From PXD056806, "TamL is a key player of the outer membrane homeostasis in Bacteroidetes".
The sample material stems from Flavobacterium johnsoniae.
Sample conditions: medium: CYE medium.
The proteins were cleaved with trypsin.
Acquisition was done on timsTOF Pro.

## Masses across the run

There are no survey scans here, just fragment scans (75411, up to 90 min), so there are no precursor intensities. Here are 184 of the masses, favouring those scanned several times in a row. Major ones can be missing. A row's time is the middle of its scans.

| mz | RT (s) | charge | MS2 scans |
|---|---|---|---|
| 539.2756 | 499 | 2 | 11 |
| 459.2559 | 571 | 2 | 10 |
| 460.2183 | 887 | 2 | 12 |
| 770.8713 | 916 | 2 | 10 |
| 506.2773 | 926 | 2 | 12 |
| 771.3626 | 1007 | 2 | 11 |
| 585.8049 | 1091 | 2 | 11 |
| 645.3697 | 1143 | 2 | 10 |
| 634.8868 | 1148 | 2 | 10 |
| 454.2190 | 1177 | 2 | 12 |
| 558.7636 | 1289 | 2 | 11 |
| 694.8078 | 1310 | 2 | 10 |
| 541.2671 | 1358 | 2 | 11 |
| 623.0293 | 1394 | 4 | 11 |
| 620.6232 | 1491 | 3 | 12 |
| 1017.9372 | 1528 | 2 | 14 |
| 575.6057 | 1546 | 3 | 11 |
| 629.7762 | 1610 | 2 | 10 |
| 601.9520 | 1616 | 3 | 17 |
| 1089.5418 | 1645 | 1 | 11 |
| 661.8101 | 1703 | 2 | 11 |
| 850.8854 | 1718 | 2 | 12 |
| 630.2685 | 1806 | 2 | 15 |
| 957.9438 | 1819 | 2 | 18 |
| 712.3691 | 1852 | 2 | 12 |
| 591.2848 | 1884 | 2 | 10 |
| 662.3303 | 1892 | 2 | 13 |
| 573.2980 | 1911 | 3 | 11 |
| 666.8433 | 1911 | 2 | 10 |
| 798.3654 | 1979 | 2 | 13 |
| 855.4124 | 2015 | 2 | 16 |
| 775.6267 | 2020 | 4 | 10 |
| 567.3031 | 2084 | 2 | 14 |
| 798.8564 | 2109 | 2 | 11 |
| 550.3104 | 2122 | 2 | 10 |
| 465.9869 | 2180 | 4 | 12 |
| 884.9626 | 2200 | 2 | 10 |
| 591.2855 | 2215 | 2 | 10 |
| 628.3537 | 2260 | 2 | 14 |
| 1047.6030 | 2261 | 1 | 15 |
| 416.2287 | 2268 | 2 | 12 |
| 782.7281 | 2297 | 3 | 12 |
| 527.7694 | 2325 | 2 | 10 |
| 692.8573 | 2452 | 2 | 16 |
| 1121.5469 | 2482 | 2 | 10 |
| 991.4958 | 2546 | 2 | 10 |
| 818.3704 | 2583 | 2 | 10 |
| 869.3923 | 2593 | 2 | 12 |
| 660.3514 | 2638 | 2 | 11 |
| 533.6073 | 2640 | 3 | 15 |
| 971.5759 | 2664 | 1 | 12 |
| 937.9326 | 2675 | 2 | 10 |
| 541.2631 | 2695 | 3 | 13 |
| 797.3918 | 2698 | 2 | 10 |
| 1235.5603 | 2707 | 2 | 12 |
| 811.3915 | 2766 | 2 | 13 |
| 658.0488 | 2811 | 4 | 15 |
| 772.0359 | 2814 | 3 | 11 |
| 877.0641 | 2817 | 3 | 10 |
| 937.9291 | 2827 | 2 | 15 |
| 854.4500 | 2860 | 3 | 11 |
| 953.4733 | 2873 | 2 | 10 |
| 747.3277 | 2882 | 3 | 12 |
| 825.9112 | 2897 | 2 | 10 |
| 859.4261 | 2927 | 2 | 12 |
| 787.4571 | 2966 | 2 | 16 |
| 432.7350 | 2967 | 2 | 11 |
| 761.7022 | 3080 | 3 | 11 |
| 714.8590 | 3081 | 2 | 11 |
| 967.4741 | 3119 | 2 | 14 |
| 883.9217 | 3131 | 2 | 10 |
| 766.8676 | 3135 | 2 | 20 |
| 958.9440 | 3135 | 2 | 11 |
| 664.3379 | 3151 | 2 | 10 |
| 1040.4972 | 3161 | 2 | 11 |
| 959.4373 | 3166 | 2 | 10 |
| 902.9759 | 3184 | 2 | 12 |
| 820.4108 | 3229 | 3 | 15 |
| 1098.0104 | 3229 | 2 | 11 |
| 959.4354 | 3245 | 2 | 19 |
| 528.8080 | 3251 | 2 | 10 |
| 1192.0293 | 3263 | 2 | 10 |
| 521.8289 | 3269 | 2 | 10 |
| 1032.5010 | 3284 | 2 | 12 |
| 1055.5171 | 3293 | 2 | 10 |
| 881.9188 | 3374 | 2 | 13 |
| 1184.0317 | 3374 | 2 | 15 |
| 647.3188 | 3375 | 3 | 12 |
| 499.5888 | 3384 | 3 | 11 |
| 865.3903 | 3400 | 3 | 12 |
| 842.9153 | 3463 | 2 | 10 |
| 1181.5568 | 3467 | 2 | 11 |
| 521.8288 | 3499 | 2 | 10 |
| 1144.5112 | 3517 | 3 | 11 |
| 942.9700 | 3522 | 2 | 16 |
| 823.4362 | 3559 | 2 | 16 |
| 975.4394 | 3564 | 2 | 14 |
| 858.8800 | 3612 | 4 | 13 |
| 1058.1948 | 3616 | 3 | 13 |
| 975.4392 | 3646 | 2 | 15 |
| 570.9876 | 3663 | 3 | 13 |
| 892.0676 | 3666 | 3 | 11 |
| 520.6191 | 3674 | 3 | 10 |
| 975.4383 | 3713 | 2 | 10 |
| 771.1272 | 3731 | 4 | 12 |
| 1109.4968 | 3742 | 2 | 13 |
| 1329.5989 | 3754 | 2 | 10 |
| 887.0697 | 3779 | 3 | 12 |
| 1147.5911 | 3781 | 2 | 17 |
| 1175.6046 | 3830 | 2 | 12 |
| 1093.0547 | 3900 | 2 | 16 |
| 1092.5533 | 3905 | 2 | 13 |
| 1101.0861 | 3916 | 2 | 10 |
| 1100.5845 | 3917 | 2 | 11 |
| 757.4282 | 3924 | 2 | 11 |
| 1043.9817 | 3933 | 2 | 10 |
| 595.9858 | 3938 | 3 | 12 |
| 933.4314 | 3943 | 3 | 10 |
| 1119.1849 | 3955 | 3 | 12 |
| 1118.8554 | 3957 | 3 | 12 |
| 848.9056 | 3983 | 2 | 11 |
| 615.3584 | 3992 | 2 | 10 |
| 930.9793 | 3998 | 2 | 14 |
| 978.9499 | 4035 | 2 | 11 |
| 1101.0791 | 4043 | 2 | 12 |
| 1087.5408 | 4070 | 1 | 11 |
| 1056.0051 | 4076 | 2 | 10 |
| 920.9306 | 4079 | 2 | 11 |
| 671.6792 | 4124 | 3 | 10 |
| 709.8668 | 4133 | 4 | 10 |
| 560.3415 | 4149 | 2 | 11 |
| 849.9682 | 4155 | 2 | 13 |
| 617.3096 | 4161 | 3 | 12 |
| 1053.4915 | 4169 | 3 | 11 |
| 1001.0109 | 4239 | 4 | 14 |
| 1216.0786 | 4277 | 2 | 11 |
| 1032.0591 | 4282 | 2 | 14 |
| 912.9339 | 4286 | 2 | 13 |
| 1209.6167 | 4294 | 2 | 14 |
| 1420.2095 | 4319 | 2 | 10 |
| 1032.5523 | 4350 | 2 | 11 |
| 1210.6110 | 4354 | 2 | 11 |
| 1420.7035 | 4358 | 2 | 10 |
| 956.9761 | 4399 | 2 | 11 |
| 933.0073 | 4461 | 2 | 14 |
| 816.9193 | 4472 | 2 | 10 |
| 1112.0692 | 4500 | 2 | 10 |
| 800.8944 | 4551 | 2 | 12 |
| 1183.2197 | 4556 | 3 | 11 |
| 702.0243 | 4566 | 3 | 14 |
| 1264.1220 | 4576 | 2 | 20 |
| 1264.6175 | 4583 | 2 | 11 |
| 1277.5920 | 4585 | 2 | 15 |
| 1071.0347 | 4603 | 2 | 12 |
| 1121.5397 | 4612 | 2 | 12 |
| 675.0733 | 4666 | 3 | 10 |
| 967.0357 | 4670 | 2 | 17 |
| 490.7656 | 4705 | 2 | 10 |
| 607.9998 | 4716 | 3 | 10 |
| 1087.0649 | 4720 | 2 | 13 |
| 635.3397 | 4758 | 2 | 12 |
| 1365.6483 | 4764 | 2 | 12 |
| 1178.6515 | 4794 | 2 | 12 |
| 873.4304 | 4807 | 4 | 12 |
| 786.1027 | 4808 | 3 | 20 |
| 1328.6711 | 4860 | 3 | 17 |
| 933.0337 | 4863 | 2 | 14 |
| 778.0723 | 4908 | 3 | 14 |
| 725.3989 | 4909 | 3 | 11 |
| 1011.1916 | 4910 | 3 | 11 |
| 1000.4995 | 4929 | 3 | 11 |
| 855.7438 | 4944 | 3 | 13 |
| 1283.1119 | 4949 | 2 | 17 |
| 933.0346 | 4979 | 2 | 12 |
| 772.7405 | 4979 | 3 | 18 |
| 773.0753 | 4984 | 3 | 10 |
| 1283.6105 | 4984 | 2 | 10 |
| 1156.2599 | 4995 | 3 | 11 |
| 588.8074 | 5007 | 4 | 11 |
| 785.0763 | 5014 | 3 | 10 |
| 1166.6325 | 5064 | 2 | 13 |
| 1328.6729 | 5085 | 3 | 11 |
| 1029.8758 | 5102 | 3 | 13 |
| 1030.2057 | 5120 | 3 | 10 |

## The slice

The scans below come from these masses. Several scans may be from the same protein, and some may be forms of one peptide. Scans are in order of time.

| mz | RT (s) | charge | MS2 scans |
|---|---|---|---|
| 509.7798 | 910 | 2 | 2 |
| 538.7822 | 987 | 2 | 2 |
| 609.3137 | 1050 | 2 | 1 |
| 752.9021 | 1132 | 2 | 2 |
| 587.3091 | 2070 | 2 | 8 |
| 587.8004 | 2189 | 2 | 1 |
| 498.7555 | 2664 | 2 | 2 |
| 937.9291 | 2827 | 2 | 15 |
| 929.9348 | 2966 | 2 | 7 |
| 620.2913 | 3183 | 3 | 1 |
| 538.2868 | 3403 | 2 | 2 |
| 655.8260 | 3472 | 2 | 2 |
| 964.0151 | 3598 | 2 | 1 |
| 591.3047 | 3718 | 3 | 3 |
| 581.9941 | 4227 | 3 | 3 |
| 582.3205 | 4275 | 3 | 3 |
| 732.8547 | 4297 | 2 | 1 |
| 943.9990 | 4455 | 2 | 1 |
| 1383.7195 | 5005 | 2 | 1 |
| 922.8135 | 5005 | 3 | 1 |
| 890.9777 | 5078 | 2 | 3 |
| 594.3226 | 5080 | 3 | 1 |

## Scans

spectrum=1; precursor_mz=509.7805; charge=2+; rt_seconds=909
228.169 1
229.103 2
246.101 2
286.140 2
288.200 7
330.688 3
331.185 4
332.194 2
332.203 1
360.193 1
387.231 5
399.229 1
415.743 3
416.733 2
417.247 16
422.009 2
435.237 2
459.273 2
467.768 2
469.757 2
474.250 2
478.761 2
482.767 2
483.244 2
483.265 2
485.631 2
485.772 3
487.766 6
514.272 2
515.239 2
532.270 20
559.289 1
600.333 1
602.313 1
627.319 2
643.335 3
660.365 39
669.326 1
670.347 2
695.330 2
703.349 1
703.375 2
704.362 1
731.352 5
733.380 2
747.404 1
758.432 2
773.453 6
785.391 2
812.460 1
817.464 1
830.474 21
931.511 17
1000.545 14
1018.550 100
Candidates, best first: {"STGIKDELR": "99%"}
Fragment ions: y2 = 288.200; y5++ = 330.688; y6++ = 387.231; y3-H2O = 399.229; y7++ = 415.743; y3 = 417.247; y4-NH3 = 515.239; y4 = 532.270; b6 = 602.313; y5-NH3 = 643.335; y5 = 660.365; b7 = 731.352; y6 = 773.453; y7-H2O = 812.460; y7 = 830.474; y8 = 931.511; parent = 1018.550

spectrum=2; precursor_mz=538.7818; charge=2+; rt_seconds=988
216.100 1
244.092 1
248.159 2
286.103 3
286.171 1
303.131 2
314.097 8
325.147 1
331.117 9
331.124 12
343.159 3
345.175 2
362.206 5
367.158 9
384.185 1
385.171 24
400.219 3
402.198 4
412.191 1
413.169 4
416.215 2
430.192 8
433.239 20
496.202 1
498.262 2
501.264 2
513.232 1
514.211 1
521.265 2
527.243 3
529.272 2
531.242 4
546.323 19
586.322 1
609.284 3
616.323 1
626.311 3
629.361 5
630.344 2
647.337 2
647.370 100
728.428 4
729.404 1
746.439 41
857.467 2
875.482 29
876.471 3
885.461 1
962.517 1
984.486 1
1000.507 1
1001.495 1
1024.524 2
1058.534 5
Candidates, best first: {"SNEVTLANTK": "99%"}
Fragment ions: internal NE = 244.092; y2 = 248.159; a3 = 303.131; b3-NH3 = 314.097; internal NEV-H2O = 325.147; b3 = 331.124; internal NEV = 343.159; y3-NH3 = 345.175; y3 = 362.206; internal TLAN = 400.219; a4 = 402.198; b4-NH3 = 413.169; y4-NH3 = 416.215; b4 = 430.192; y4 = 433.239; b5-H2O = 513.232; b5-NH3 = 514.211; b5 = 531.242; y5 = 546.323; b6-H2O = 626.311; y6-H2O = 629.361; y6-NH3 = 630.344; y6 = 647.370; y7-H2O = 728.428; y7 = 746.439; y8-H2O = 857.467; y8 = 875.482

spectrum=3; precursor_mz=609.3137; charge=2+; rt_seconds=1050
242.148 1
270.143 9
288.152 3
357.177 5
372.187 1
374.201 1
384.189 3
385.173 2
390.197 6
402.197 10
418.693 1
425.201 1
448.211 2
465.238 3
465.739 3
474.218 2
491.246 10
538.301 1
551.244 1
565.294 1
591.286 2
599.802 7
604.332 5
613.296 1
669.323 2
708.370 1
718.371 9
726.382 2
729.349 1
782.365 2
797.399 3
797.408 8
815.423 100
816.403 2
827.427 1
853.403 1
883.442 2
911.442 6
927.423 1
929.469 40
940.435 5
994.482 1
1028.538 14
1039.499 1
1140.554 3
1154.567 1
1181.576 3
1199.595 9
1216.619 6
Candidates, best first: unassigned
A peptide near this m/z would explain some peaks: STVNPNLTNEK (2+), giving y3 = 390.197; b4 = 402.197; y4 = 491.246; y5 = 604.332; b6 = 613.296; y6 = 718.371; b7 = 726.382; y7 = 815.423; b8 = 827.427; y8 = 929.469; y9 = 1028.538

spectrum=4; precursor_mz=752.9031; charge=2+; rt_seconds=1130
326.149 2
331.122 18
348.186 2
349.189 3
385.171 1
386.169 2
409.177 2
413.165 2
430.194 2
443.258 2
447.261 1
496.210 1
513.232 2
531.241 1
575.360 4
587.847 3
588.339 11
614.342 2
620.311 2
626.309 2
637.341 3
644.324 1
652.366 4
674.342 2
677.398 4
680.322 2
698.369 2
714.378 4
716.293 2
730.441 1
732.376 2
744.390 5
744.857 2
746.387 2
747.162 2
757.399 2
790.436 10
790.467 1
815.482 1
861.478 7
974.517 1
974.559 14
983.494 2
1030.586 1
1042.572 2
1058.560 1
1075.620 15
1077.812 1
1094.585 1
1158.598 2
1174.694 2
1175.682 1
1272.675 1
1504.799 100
Compared with scan 2, the neutral mass is about 428.24 Da heavier. Recurring here: scan 2's b3, b4 and b5. Shifted by that mass: that scan's y3 to 790.436 (y7 here), y4 to 861.478 (y8 here), y5 to 974.559 (y9 here), y6 to 1075.620 (y10 here), y7 to 1174.694 (y11 here).
Candidates, best first: {"SNEVTLANTKVNSK": "99%"}
Fragment ions: b3 = 331.122; y3 = 348.186; b4-NH3 = 413.165; b4 = 430.194; y4 = 447.261; b5-H2O = 513.232; b5 = 531.241; y5 = 575.360; y11++ = 587.847; b6-H2O = 626.309; b6 = 644.324; y12++ = 652.366; parent-NH3++ = 744.390; y7 = 790.436; y8 = 861.478; y9 = 974.559; b10 = 1058.560; y10 = 1075.620; y11 = 1174.694; parent = 1504.799

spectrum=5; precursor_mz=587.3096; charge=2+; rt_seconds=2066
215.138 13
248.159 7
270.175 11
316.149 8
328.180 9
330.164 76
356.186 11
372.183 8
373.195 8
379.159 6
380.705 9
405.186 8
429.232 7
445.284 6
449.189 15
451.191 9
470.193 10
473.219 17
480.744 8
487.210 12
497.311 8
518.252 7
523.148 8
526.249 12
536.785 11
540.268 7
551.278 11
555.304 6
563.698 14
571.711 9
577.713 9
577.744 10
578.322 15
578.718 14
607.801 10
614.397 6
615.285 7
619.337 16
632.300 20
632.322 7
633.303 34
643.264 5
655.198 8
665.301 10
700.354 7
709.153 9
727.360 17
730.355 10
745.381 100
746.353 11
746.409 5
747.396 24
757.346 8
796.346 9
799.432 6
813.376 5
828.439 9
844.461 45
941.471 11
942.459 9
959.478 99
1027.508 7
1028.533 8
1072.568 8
Candidates, best first: {"TLDVLNENQK": "99%"}
Fragment ions: b2 = 215.138; b3 = 330.164; y3-NH3 = 372.183; y6++ = 373.195; b4 = 429.232; y4 = 518.252; y9++ = 536.785; y5-NH3 = 615.285; y5 = 632.300; y6-H2O = 727.360; y6 = 745.381; y7 = 844.461; y8-H2O = 941.471; y8-NH3 = 942.459; y8 = 959.478; b9 = 1027.508; y9 = 1072.568

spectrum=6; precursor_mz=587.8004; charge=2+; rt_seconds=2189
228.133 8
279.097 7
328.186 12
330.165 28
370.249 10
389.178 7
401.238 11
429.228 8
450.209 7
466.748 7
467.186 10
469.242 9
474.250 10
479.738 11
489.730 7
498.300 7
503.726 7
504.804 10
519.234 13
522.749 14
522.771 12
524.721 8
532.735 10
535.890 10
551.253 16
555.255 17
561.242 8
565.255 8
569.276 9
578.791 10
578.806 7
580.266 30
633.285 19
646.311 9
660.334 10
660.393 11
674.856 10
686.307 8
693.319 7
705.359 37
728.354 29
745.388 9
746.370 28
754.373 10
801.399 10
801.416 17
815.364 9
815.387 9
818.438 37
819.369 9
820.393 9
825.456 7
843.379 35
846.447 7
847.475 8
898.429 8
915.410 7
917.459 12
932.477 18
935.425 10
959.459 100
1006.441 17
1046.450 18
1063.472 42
Candidates, best first: {"TLDVLNENQ[Deamidated]K": "35%", "TLDVLNEN[Deamidated]QK": "15%", "TLDVLN[Deamidated]ENQK": "5%"}
The site of the modification is ambiguous.
Fragment ions for the first candidate: b3 = 330.165; a4 = 401.238; b4 = 429.228; y4 = 519.234; parent-H2O++ = 578.791; y5 = 633.285; y6-H2O = 728.354; y6 = 746.370

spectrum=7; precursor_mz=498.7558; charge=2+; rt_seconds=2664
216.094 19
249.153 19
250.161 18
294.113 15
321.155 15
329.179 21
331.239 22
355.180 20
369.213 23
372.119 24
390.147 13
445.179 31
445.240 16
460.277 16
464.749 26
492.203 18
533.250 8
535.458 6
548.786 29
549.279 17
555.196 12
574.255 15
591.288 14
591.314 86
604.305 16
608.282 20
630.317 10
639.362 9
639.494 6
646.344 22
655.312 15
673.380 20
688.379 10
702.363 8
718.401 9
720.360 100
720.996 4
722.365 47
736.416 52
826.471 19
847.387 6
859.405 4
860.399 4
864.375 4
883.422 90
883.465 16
Candidates, best first: {"LYEMELAK": "99%"}
Fragment ions: y3 = 331.239; y4 = 460.277; y5 = 591.314; y6 = 720.360; y7 = 883.422

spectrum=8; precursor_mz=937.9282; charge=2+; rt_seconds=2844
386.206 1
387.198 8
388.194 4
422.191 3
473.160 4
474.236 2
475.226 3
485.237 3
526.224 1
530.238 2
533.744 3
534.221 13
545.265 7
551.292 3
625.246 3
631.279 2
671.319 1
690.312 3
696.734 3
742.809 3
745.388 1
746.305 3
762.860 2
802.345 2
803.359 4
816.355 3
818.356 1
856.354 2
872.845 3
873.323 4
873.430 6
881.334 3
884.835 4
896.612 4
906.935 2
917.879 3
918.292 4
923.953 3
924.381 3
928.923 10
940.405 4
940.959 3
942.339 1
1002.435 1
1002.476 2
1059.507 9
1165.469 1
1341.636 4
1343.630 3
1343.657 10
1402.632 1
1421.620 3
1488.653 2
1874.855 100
Candidates, best first: {"ASIDM[Oxidation]PGQGEGASLASPDR": "99%"}
Fragment ions: y3 = 387.198; y4 = 474.236; internal PGQGEG = 526.224; b5 = 534.221; y5 = 545.265; b6 = 631.279; y14++ = 671.319; y7 = 745.388; y16++ = 802.345; b8 = 816.355; b9-NH3 = 856.354; y9 = 873.430; parent-H2O++ = 928.923; b10 = 1002.435; y10 = 1002.476; y11 = 1059.507; y14 = 1341.636; b16 = 1488.653; parent = 1874.855

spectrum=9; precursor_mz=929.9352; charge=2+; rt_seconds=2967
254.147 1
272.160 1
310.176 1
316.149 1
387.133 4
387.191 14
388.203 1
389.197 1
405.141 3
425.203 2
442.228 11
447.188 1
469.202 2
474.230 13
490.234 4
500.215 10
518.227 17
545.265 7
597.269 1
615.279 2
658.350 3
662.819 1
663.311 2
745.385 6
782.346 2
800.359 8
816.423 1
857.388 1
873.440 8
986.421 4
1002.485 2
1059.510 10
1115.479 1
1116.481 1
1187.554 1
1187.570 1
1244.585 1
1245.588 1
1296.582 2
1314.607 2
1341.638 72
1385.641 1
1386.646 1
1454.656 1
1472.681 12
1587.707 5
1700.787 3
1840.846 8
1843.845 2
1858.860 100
Relative to scan 8, the neutral mass is about 15.99 Da lighter. Recurring here: that scan's y4, y5, y7, y9, y10, y11 and y14. Shifted by that mass: that scan's b5 to 518.227, b6 to 615.279, b8 to 800.359, b16 to 1472.681.
Candidates, best first: {"ASIDMPGQGEGASLASPDR": "99%"}
Fragment ions: b3-H2O = 254.147; b3 = 272.160; internal SID = 316.149; b4 = 387.191; internal SIDM = 447.188; internal PGQGE = 469.202; y4 = 474.230; a5 = 490.234; b5-H2O = 500.215; b5 = 518.227; y5 = 545.265; b6-H2O = 597.269; b6 = 615.279; y6 = 658.350; y14-NH3++ = 662.819; y7 = 745.385; b8-H2O = 782.346; b8 = 800.359; y8 = 816.423; b9 = 857.388; y9 = 873.440; b10 = 986.421; y10 = 1002.485; y11 = 1059.510; y12 = 1187.570; y13 = 1244.585; y13 13C = 1245.588; b14-H2O = 1296.582; b14 = 1314.607; y14 = 1341.638; b15 = 1385.641; b15 13C = 1386.646; b16-H2O = 1454.656; b16 = 1472.681; y16 = 1587.707; y17 = 1700.787; parent = 1858.860

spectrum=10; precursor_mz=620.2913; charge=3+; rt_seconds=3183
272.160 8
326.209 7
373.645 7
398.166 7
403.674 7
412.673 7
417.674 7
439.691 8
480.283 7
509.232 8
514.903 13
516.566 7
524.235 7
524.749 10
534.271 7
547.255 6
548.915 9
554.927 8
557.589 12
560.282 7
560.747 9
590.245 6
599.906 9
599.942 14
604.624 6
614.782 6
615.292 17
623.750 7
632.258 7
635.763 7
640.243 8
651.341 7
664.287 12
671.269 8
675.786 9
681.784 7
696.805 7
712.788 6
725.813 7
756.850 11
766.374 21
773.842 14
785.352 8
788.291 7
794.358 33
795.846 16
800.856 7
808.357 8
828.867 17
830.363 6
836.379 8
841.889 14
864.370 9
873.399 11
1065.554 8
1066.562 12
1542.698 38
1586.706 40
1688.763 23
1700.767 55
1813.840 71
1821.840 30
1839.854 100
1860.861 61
The same neutral mass as scan 9, at another charge, but 4 min later. Recurring here: that scan's b3, b6 and y17.
Candidates, best first: {"ASIDMPGQGEGASLASPDR": "60%"}
Fragment ions: b3 = 272.160; b6 = 615.292; y16-H2O++ = 785.352; y16++ = 794.358; y17-H2O++ = 841.889; y17 = 1700.767

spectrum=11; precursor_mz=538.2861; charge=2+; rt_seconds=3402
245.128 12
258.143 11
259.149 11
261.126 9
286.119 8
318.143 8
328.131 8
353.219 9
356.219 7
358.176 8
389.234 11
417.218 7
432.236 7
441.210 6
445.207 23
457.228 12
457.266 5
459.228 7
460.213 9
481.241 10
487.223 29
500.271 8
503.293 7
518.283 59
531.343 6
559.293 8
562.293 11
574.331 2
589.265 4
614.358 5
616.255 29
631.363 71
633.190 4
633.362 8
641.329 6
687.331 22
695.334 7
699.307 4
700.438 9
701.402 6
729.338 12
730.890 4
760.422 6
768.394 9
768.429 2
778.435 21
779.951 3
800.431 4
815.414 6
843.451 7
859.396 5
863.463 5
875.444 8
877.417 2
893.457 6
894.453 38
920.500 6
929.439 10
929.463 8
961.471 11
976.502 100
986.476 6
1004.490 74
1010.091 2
Candidates, best first: {"VT[Dehydrated]DFIELEK": "80%", "VTD[Dehydrated]FIELEK": "10%"}
The site of the modification is ambiguous.
Fragment ions for the first candidate: y2-H2O = 258.143; internal IEL = 356.219; y3 = 389.234; b4 = 445.207; y4-H2O = 500.271; y4 = 518.283; y5 = 631.363; b6 = 687.331; y6-H2O = 760.422; y6 = 778.435; b7 = 800.431; y7-H2O = 875.444; y7 = 893.457; b8 = 929.463; y8 = 976.502

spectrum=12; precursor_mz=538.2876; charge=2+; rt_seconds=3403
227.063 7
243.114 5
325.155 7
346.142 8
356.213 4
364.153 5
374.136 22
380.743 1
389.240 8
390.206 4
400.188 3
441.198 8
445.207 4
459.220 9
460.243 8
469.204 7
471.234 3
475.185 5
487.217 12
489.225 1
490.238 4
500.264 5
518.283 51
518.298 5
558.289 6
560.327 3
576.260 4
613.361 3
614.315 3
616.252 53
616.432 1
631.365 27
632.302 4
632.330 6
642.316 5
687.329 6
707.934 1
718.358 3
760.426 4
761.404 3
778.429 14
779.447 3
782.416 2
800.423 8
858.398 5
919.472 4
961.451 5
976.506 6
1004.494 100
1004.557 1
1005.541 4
Candidates, best first: {"VT[Dehydrated]DFIELEK": "55%", "VTD[Dehydrated]FIELEK": "30%"}
The site of the modification is ambiguous.
Fragment ions for the first candidate: internal T[Dehydrated]DF = 346.142; y3 = 389.240; b4 = 445.207; internal T[Dehydrated]DFI = 459.220; y4-H2O = 500.264; y4 = 518.283; b5 = 558.289; y5-H2O = 613.361; y5 = 631.365; b6 = 687.329; y6-H2O = 760.426; y6-NH3 = 761.404; y6 = 778.429; b7-H2O = 782.416; b7 = 800.423; y8 = 976.506

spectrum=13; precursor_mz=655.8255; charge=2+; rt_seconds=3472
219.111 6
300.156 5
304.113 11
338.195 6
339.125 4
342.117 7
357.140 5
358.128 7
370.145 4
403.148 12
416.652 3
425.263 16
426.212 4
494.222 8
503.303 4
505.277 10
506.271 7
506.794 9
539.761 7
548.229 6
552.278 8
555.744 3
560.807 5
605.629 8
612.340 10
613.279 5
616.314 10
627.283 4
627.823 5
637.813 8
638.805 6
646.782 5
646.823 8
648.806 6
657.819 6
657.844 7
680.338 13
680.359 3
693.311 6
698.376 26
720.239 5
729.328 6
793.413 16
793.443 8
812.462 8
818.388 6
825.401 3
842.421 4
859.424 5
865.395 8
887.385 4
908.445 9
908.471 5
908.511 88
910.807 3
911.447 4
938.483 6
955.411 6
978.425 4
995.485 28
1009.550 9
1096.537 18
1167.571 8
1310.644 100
Candidates, best first: {"GDETPISWLHR": "90%"}
Fragment ions: b4 = 403.148; y3 = 425.263; y8++ = 505.277; y9-H2O++ = 560.807; b6 = 613.279; parent-H2O++ = 646.823; y5-H2O = 680.359; y5 = 698.376; y6-H2O = 793.443; y7 = 908.511; y8 = 1009.550; parent = 1310.644

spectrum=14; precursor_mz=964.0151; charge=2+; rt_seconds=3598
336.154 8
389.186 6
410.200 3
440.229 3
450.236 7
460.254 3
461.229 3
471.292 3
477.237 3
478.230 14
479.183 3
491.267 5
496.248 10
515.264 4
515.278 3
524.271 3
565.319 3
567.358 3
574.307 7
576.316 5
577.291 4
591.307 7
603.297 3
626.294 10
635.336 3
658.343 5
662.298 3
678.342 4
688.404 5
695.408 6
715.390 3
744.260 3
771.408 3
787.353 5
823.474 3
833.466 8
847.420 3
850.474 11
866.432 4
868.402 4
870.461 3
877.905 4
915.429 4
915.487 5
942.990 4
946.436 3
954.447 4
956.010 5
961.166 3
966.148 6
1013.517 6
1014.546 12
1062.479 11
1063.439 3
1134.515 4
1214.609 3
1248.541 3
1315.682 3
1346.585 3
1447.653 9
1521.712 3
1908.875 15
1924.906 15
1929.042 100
Candidates, best first: {"IGSQILTHYPETVEIAR": "90%"}
Fragment ions: y11++ = 658.343; y6 = 688.404; b7-H2O = 695.408; y13++ = 771.408; b8-NH3 = 833.466; b8 = 850.474; y15-NH3++ = 870.461; y10 = 1214.609; y11 = 1315.682

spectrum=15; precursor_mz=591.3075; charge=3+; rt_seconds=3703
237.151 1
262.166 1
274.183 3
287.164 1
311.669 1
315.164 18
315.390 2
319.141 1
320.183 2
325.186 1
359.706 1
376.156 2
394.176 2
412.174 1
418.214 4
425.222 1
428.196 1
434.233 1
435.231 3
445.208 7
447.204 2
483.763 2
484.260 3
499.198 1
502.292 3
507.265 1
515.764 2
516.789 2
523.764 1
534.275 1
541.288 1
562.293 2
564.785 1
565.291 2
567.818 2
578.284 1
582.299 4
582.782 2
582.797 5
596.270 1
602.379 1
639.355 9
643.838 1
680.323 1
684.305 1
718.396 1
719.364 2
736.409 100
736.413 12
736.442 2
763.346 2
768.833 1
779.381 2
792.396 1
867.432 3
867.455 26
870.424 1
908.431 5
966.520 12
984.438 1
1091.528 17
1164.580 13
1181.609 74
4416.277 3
Candidates, best first: {"GYLEKIYVDEGQMVK": "80%"}
Fragment ions: b7-H2O++ = 425.222; b7++ = 434.233; b4-H2O = 445.208; b8++ = 483.763; b9++ = 541.288; y5 = 562.293; y10-H2O++ = 582.299; y10-NH3++ = 582.782; b7 = 867.455; b8 = 966.520; y10-NH3 = 1164.580; y10 = 1181.609

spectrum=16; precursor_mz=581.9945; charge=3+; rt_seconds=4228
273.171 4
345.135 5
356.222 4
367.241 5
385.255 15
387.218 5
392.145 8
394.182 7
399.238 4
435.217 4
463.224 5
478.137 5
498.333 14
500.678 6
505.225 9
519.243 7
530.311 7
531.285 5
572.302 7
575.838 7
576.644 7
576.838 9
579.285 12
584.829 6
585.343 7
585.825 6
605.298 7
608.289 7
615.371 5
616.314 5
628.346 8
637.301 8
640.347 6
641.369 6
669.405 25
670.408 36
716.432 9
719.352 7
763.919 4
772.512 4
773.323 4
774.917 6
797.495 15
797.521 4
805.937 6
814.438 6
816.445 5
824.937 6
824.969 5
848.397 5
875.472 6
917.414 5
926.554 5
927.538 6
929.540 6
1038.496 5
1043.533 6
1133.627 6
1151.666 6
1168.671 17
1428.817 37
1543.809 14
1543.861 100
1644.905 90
Candidates, best first: {"VTDFIELEKNGIIPR": "99%"}
Fragment ions: y3 = 385.255; b4 = 463.224; y4 = 498.333; internal DFIE = 505.225; y10-H2O++ = 575.838; y10++ = 584.829; y11++ = 641.369; y6 = 669.405; y13-NH3++ = 763.919; y7 = 797.495; y14-NH3++ = 814.438; y8 = 926.554; y10 = 1168.671; y12 = 1428.817; y13 = 1543.861; y14 = 1644.905

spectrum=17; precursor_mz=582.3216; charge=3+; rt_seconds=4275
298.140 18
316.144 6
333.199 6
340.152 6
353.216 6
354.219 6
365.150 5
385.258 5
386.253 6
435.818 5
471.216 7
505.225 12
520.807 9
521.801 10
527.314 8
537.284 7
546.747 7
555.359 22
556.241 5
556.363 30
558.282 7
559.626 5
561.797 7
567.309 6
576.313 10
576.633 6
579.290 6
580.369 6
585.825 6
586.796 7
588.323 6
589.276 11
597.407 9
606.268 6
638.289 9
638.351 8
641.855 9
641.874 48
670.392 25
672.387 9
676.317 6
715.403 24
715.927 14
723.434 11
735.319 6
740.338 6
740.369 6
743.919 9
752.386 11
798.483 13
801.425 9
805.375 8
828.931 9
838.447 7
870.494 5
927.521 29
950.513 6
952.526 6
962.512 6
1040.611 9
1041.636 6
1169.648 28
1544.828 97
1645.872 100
Against scan 16, the neutral mass is about 0.98 Da heavier. Recurring here: that scan's y3. Moved by the same mass, divided by the ion's charge: that scan's y6 to 670.392, y7 to 798.483, y8 to 927.521, y10 to 1169.648, y11++ to 641.874.
Candidates, best first: {"VTDFIELEKN[Deamidated]GIIPR": "99%"}
Fragment ions: b3-H2O = 298.140; y3 = 385.258; internal DFIE = 505.225; y9++ = 520.807; y5 = 555.359; b5-H2O = 558.282; b10-H2O++ = 586.796; y11++ = 641.874; y6 = 670.392; y12++ = 715.403; y7 = 798.483; y8 = 927.521; y9 = 1040.611; y10 = 1169.648; y13 = 1544.828; y14 = 1645.872

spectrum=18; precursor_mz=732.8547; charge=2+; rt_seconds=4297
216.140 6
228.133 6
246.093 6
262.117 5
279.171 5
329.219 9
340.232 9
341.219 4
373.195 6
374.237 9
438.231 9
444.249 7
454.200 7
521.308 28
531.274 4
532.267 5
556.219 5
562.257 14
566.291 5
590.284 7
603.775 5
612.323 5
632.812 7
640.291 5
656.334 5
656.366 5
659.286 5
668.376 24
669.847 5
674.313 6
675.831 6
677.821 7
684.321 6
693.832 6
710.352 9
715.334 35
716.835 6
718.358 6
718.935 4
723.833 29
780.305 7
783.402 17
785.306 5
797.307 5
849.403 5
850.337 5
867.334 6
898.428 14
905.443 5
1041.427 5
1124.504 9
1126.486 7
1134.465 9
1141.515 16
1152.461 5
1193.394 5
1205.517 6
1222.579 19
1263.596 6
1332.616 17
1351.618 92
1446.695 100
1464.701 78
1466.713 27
Candidates, best first: {"IQ[Ammonia-loss]VNEDDFFNLK": "60%", "IQVN[Ammonia-loss]EDDFFNLK": "10%"}
The site of the modification is ambiguous.
Fragment ions for the first candidate: y3 = 374.237; b4 = 438.231; y4 = 521.308; y9-H2O++ = 562.257; y5 = 668.376; b7-NH3 = 780.305; y6 = 783.402; y7 = 898.428; y9 = 1141.515; b10 = 1205.517; y10-H2O = 1222.579; y11 = 1351.618; parent = 1464.701

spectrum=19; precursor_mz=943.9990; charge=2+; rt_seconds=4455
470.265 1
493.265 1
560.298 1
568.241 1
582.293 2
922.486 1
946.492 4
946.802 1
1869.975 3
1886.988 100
Candidates, best first: unassigned

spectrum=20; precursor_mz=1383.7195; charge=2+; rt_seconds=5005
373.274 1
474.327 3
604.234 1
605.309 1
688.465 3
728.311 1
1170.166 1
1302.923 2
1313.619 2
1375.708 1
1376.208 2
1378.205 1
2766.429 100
Candidates, best first: {"TQLSIDEANNNINNINFYLTTLLK": "60%"}
Fragment ions: y3 = 373.274; y4 = 474.327; y6 = 688.465; b12 = 1313.619; parent = 2766.429

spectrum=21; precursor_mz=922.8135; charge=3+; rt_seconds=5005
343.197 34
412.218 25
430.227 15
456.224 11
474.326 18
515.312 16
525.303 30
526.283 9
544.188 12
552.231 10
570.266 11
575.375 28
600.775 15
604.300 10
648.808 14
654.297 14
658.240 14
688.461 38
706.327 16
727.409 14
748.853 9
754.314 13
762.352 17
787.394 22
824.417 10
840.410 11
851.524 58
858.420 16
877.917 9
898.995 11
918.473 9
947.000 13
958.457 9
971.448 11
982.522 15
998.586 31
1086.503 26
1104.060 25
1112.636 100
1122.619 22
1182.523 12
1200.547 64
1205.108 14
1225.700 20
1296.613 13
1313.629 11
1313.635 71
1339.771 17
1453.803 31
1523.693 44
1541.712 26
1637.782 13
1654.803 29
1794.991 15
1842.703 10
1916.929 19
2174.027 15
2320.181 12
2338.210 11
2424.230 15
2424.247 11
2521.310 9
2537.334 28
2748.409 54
Candidates, best first: {"TQLSIDEANNNINNINFYLTTLLK": "99%"}
Fragment ions: b3 = 343.197; b4-H2O = 412.218; b4 = 430.227; internal NNNI = 456.224; y4 = 474.326; b5-H2O = 525.303; b5-NH3 = 526.283; y5 = 575.375; y6 = 688.461; y12++ = 727.409; b7 = 787.394; b8-H2O = 840.410; y7 = 851.524; b8 = 858.420; y8 = 998.586; b10 = 1086.503; y19-NH3++ = 1104.060; y9 = 1112.636; b11-H2O = 1182.523; b11 = 1200.547; y10 = 1225.700; b12-NH3 = 1296.613; b12 = 1313.635; y11 = 1339.771; y12 = 1453.803; b14-H2O = 1523.693; b14 = 1541.712; b15-NH3 = 1637.782; b15 = 1654.803; y15 = 1794.991; b19-H2O = 2174.027; y20-NH3 = 2320.181; y21 = 2424.247; y22 = 2537.334

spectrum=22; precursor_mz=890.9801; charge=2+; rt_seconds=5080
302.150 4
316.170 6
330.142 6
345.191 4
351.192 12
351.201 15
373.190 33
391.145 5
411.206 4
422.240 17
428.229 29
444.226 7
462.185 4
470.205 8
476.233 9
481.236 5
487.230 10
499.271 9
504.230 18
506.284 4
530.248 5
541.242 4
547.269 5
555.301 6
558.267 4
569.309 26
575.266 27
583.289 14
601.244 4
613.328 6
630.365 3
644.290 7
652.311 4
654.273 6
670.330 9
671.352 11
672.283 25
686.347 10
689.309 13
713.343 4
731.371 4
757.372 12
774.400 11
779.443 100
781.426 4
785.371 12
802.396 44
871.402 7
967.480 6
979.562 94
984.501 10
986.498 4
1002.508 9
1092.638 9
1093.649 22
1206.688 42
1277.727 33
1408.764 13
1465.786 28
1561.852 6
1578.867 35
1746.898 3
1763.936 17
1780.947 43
Candidates, best first: {"AMLGMANLSLPIFAGFK": "99%"}
Fragment ions: internal MLG = 302.150; b3 = 316.170; y3 = 351.201; b4 = 373.190; y4 = 422.240; a5 = 476.233; b5 = 504.230; a6 = 547.269; y5 = 569.309; b6 = 575.266; y12-H2O++ = 630.365; b7-NH3 = 672.283; b7 = 689.309; a8 = 774.400; y7 = 779.443; y15-NH3++ = 781.426; b8-NH3 = 785.371; b8 = 802.396; y9 = 979.562; b10-H2O = 984.501; b10 = 1002.508; y10 = 1092.638; y11 = 1206.688; y12 = 1277.727; y13 = 1408.764; y14 = 1465.786; y15-NH3 = 1561.852; y15 = 1578.867; parent = 1780.947

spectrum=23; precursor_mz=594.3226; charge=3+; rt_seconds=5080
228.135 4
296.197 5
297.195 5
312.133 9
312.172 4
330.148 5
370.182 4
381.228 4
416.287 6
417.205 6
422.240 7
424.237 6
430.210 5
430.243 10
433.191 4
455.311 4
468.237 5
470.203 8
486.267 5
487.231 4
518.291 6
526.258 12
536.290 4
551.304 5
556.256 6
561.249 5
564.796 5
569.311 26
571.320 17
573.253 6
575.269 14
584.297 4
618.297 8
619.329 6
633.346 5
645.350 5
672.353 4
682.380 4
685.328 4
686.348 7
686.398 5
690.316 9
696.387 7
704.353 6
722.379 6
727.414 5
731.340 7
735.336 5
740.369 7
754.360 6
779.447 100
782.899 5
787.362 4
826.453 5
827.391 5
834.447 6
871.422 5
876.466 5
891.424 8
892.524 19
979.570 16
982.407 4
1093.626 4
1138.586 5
The same neutral mass as scan 22, at another charge and at about the same time. The peaks in common include that scan's b6, y4, y5, y7 and y9.
Candidates, best first: {"AMLGMANLSLPIFAGFK": "90%"}
Fragment ions: y4 = 422.240; internal MANL = 430.210; y5 = 569.311; b6 = 575.269; y6 = 682.380; y13-NH3++ = 696.387; y7 = 779.447; b9-H2O = 871.422; y8 = 892.524; y9 = 979.570

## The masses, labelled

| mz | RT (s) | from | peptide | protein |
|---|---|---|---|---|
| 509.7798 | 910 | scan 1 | STGIKDELR | Magnesium chelatase subunit I (A0A1M5QNE8) |
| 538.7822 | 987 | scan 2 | SNEVTLANTK | Outer membrane protein TolC (A0A1M5JCZ8) |
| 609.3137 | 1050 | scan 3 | unknown | - |
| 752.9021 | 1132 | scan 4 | SNEVTLANTKVNSK | Outer membrane protein TolC (A0A1M5JCZ8) |
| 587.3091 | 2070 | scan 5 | TLDVLNENQK | Outer membrane protein TolC (A0A1M5JCZ8) |
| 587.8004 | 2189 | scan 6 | TLDVLNENQ[Deamidated]K (only a guess) | Outer membrane protein TolC (A0A1M5JCZ8), if the peptide is right |
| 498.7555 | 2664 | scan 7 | LYEMELAK | prfA |
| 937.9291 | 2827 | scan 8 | ASIDM[Oxidation]PGQGEGASLASPDR | Outer membrane protein TolC (A0A1M5JCZ8) |
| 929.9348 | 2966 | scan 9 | ASIDMPGQGEGASLASPDR | Outer membrane protein TolC (A0A1M5JCZ8) |
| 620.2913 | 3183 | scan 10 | ASIDMPGQGEGASLASPDR (uncertain) | Outer membrane protein TolC (A0A1M5JCZ8), if the peptide is right |
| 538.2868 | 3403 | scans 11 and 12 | VT[Dehydrated]DFIELEK (site uncertain) | Outer membrane protein TolC (A0A1M5JCZ8) |
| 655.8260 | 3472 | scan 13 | GDETPISWLHR | Magnesium chelatase subunit I (A0A1M5QNE8) |
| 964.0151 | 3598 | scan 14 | IGSQILTHYPETVEIAR | Magnesium chelatase subunit I (A0A1M5QNE8) |
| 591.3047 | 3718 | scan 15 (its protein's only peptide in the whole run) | GYLEKIYVDEGQMVK (uncertain) | Efflux transporter, RND family, MFP subunit (A5FBK9), if the peptide is right (rests on one peptide) |
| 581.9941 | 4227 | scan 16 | VTDFIELEKNGIIPR | Outer membrane protein TolC (A0A1M5JCZ8) |
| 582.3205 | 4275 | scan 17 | VTDFIELEKN[Deamidated]GIIPR | Outer membrane protein TolC (A0A1M5JCZ8) |
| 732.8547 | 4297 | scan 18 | IQ[Ammonia-loss]VNEDDFFNLK (uncertain) | Outer membrane protein TolC (A0A1M5JCZ8), if the peptide is right |
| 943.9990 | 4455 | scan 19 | unknown | - |
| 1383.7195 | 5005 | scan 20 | TQLSIDEANNNINNINFYLTTLLK (uncertain) | Outer membrane protein TolC (A0A1M5JCZ8), if the peptide is right |
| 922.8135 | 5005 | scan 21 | TQLSIDEANNNINNINFYLTTLLK | Outer membrane protein TolC (A0A1M5JCZ8) |
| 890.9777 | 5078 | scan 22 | AMLGMANLSLPIFAGFK | Outer membrane protein TolC (A0A1M5JCZ8) |
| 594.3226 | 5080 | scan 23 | AMLGMANLSLPIFAGFK | Outer membrane protein TolC (A0A1M5JCZ8) |

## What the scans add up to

- Scans 1, 13 and 14: 3 peptides of Magnesium chelatase subunit I (SAMN05444388_10792, A0A1M5QNE8). These scans cover residues 19-27, 118-128 and 244-260 of its 487 residues.
- Scans 2, 4, 5, 8, 9, 11, 12, 16, 17, 21, 22 and 23: 8 peptides of Outer membrane protein TolC (SAMN05444388_102476, A0A1M5JCZ8). These scans cover residues 40-53, 80-115, 158-167, 173-187 and 200-223 of its 439 residues. Scans 6, 10, 18 and 20 may belong here too.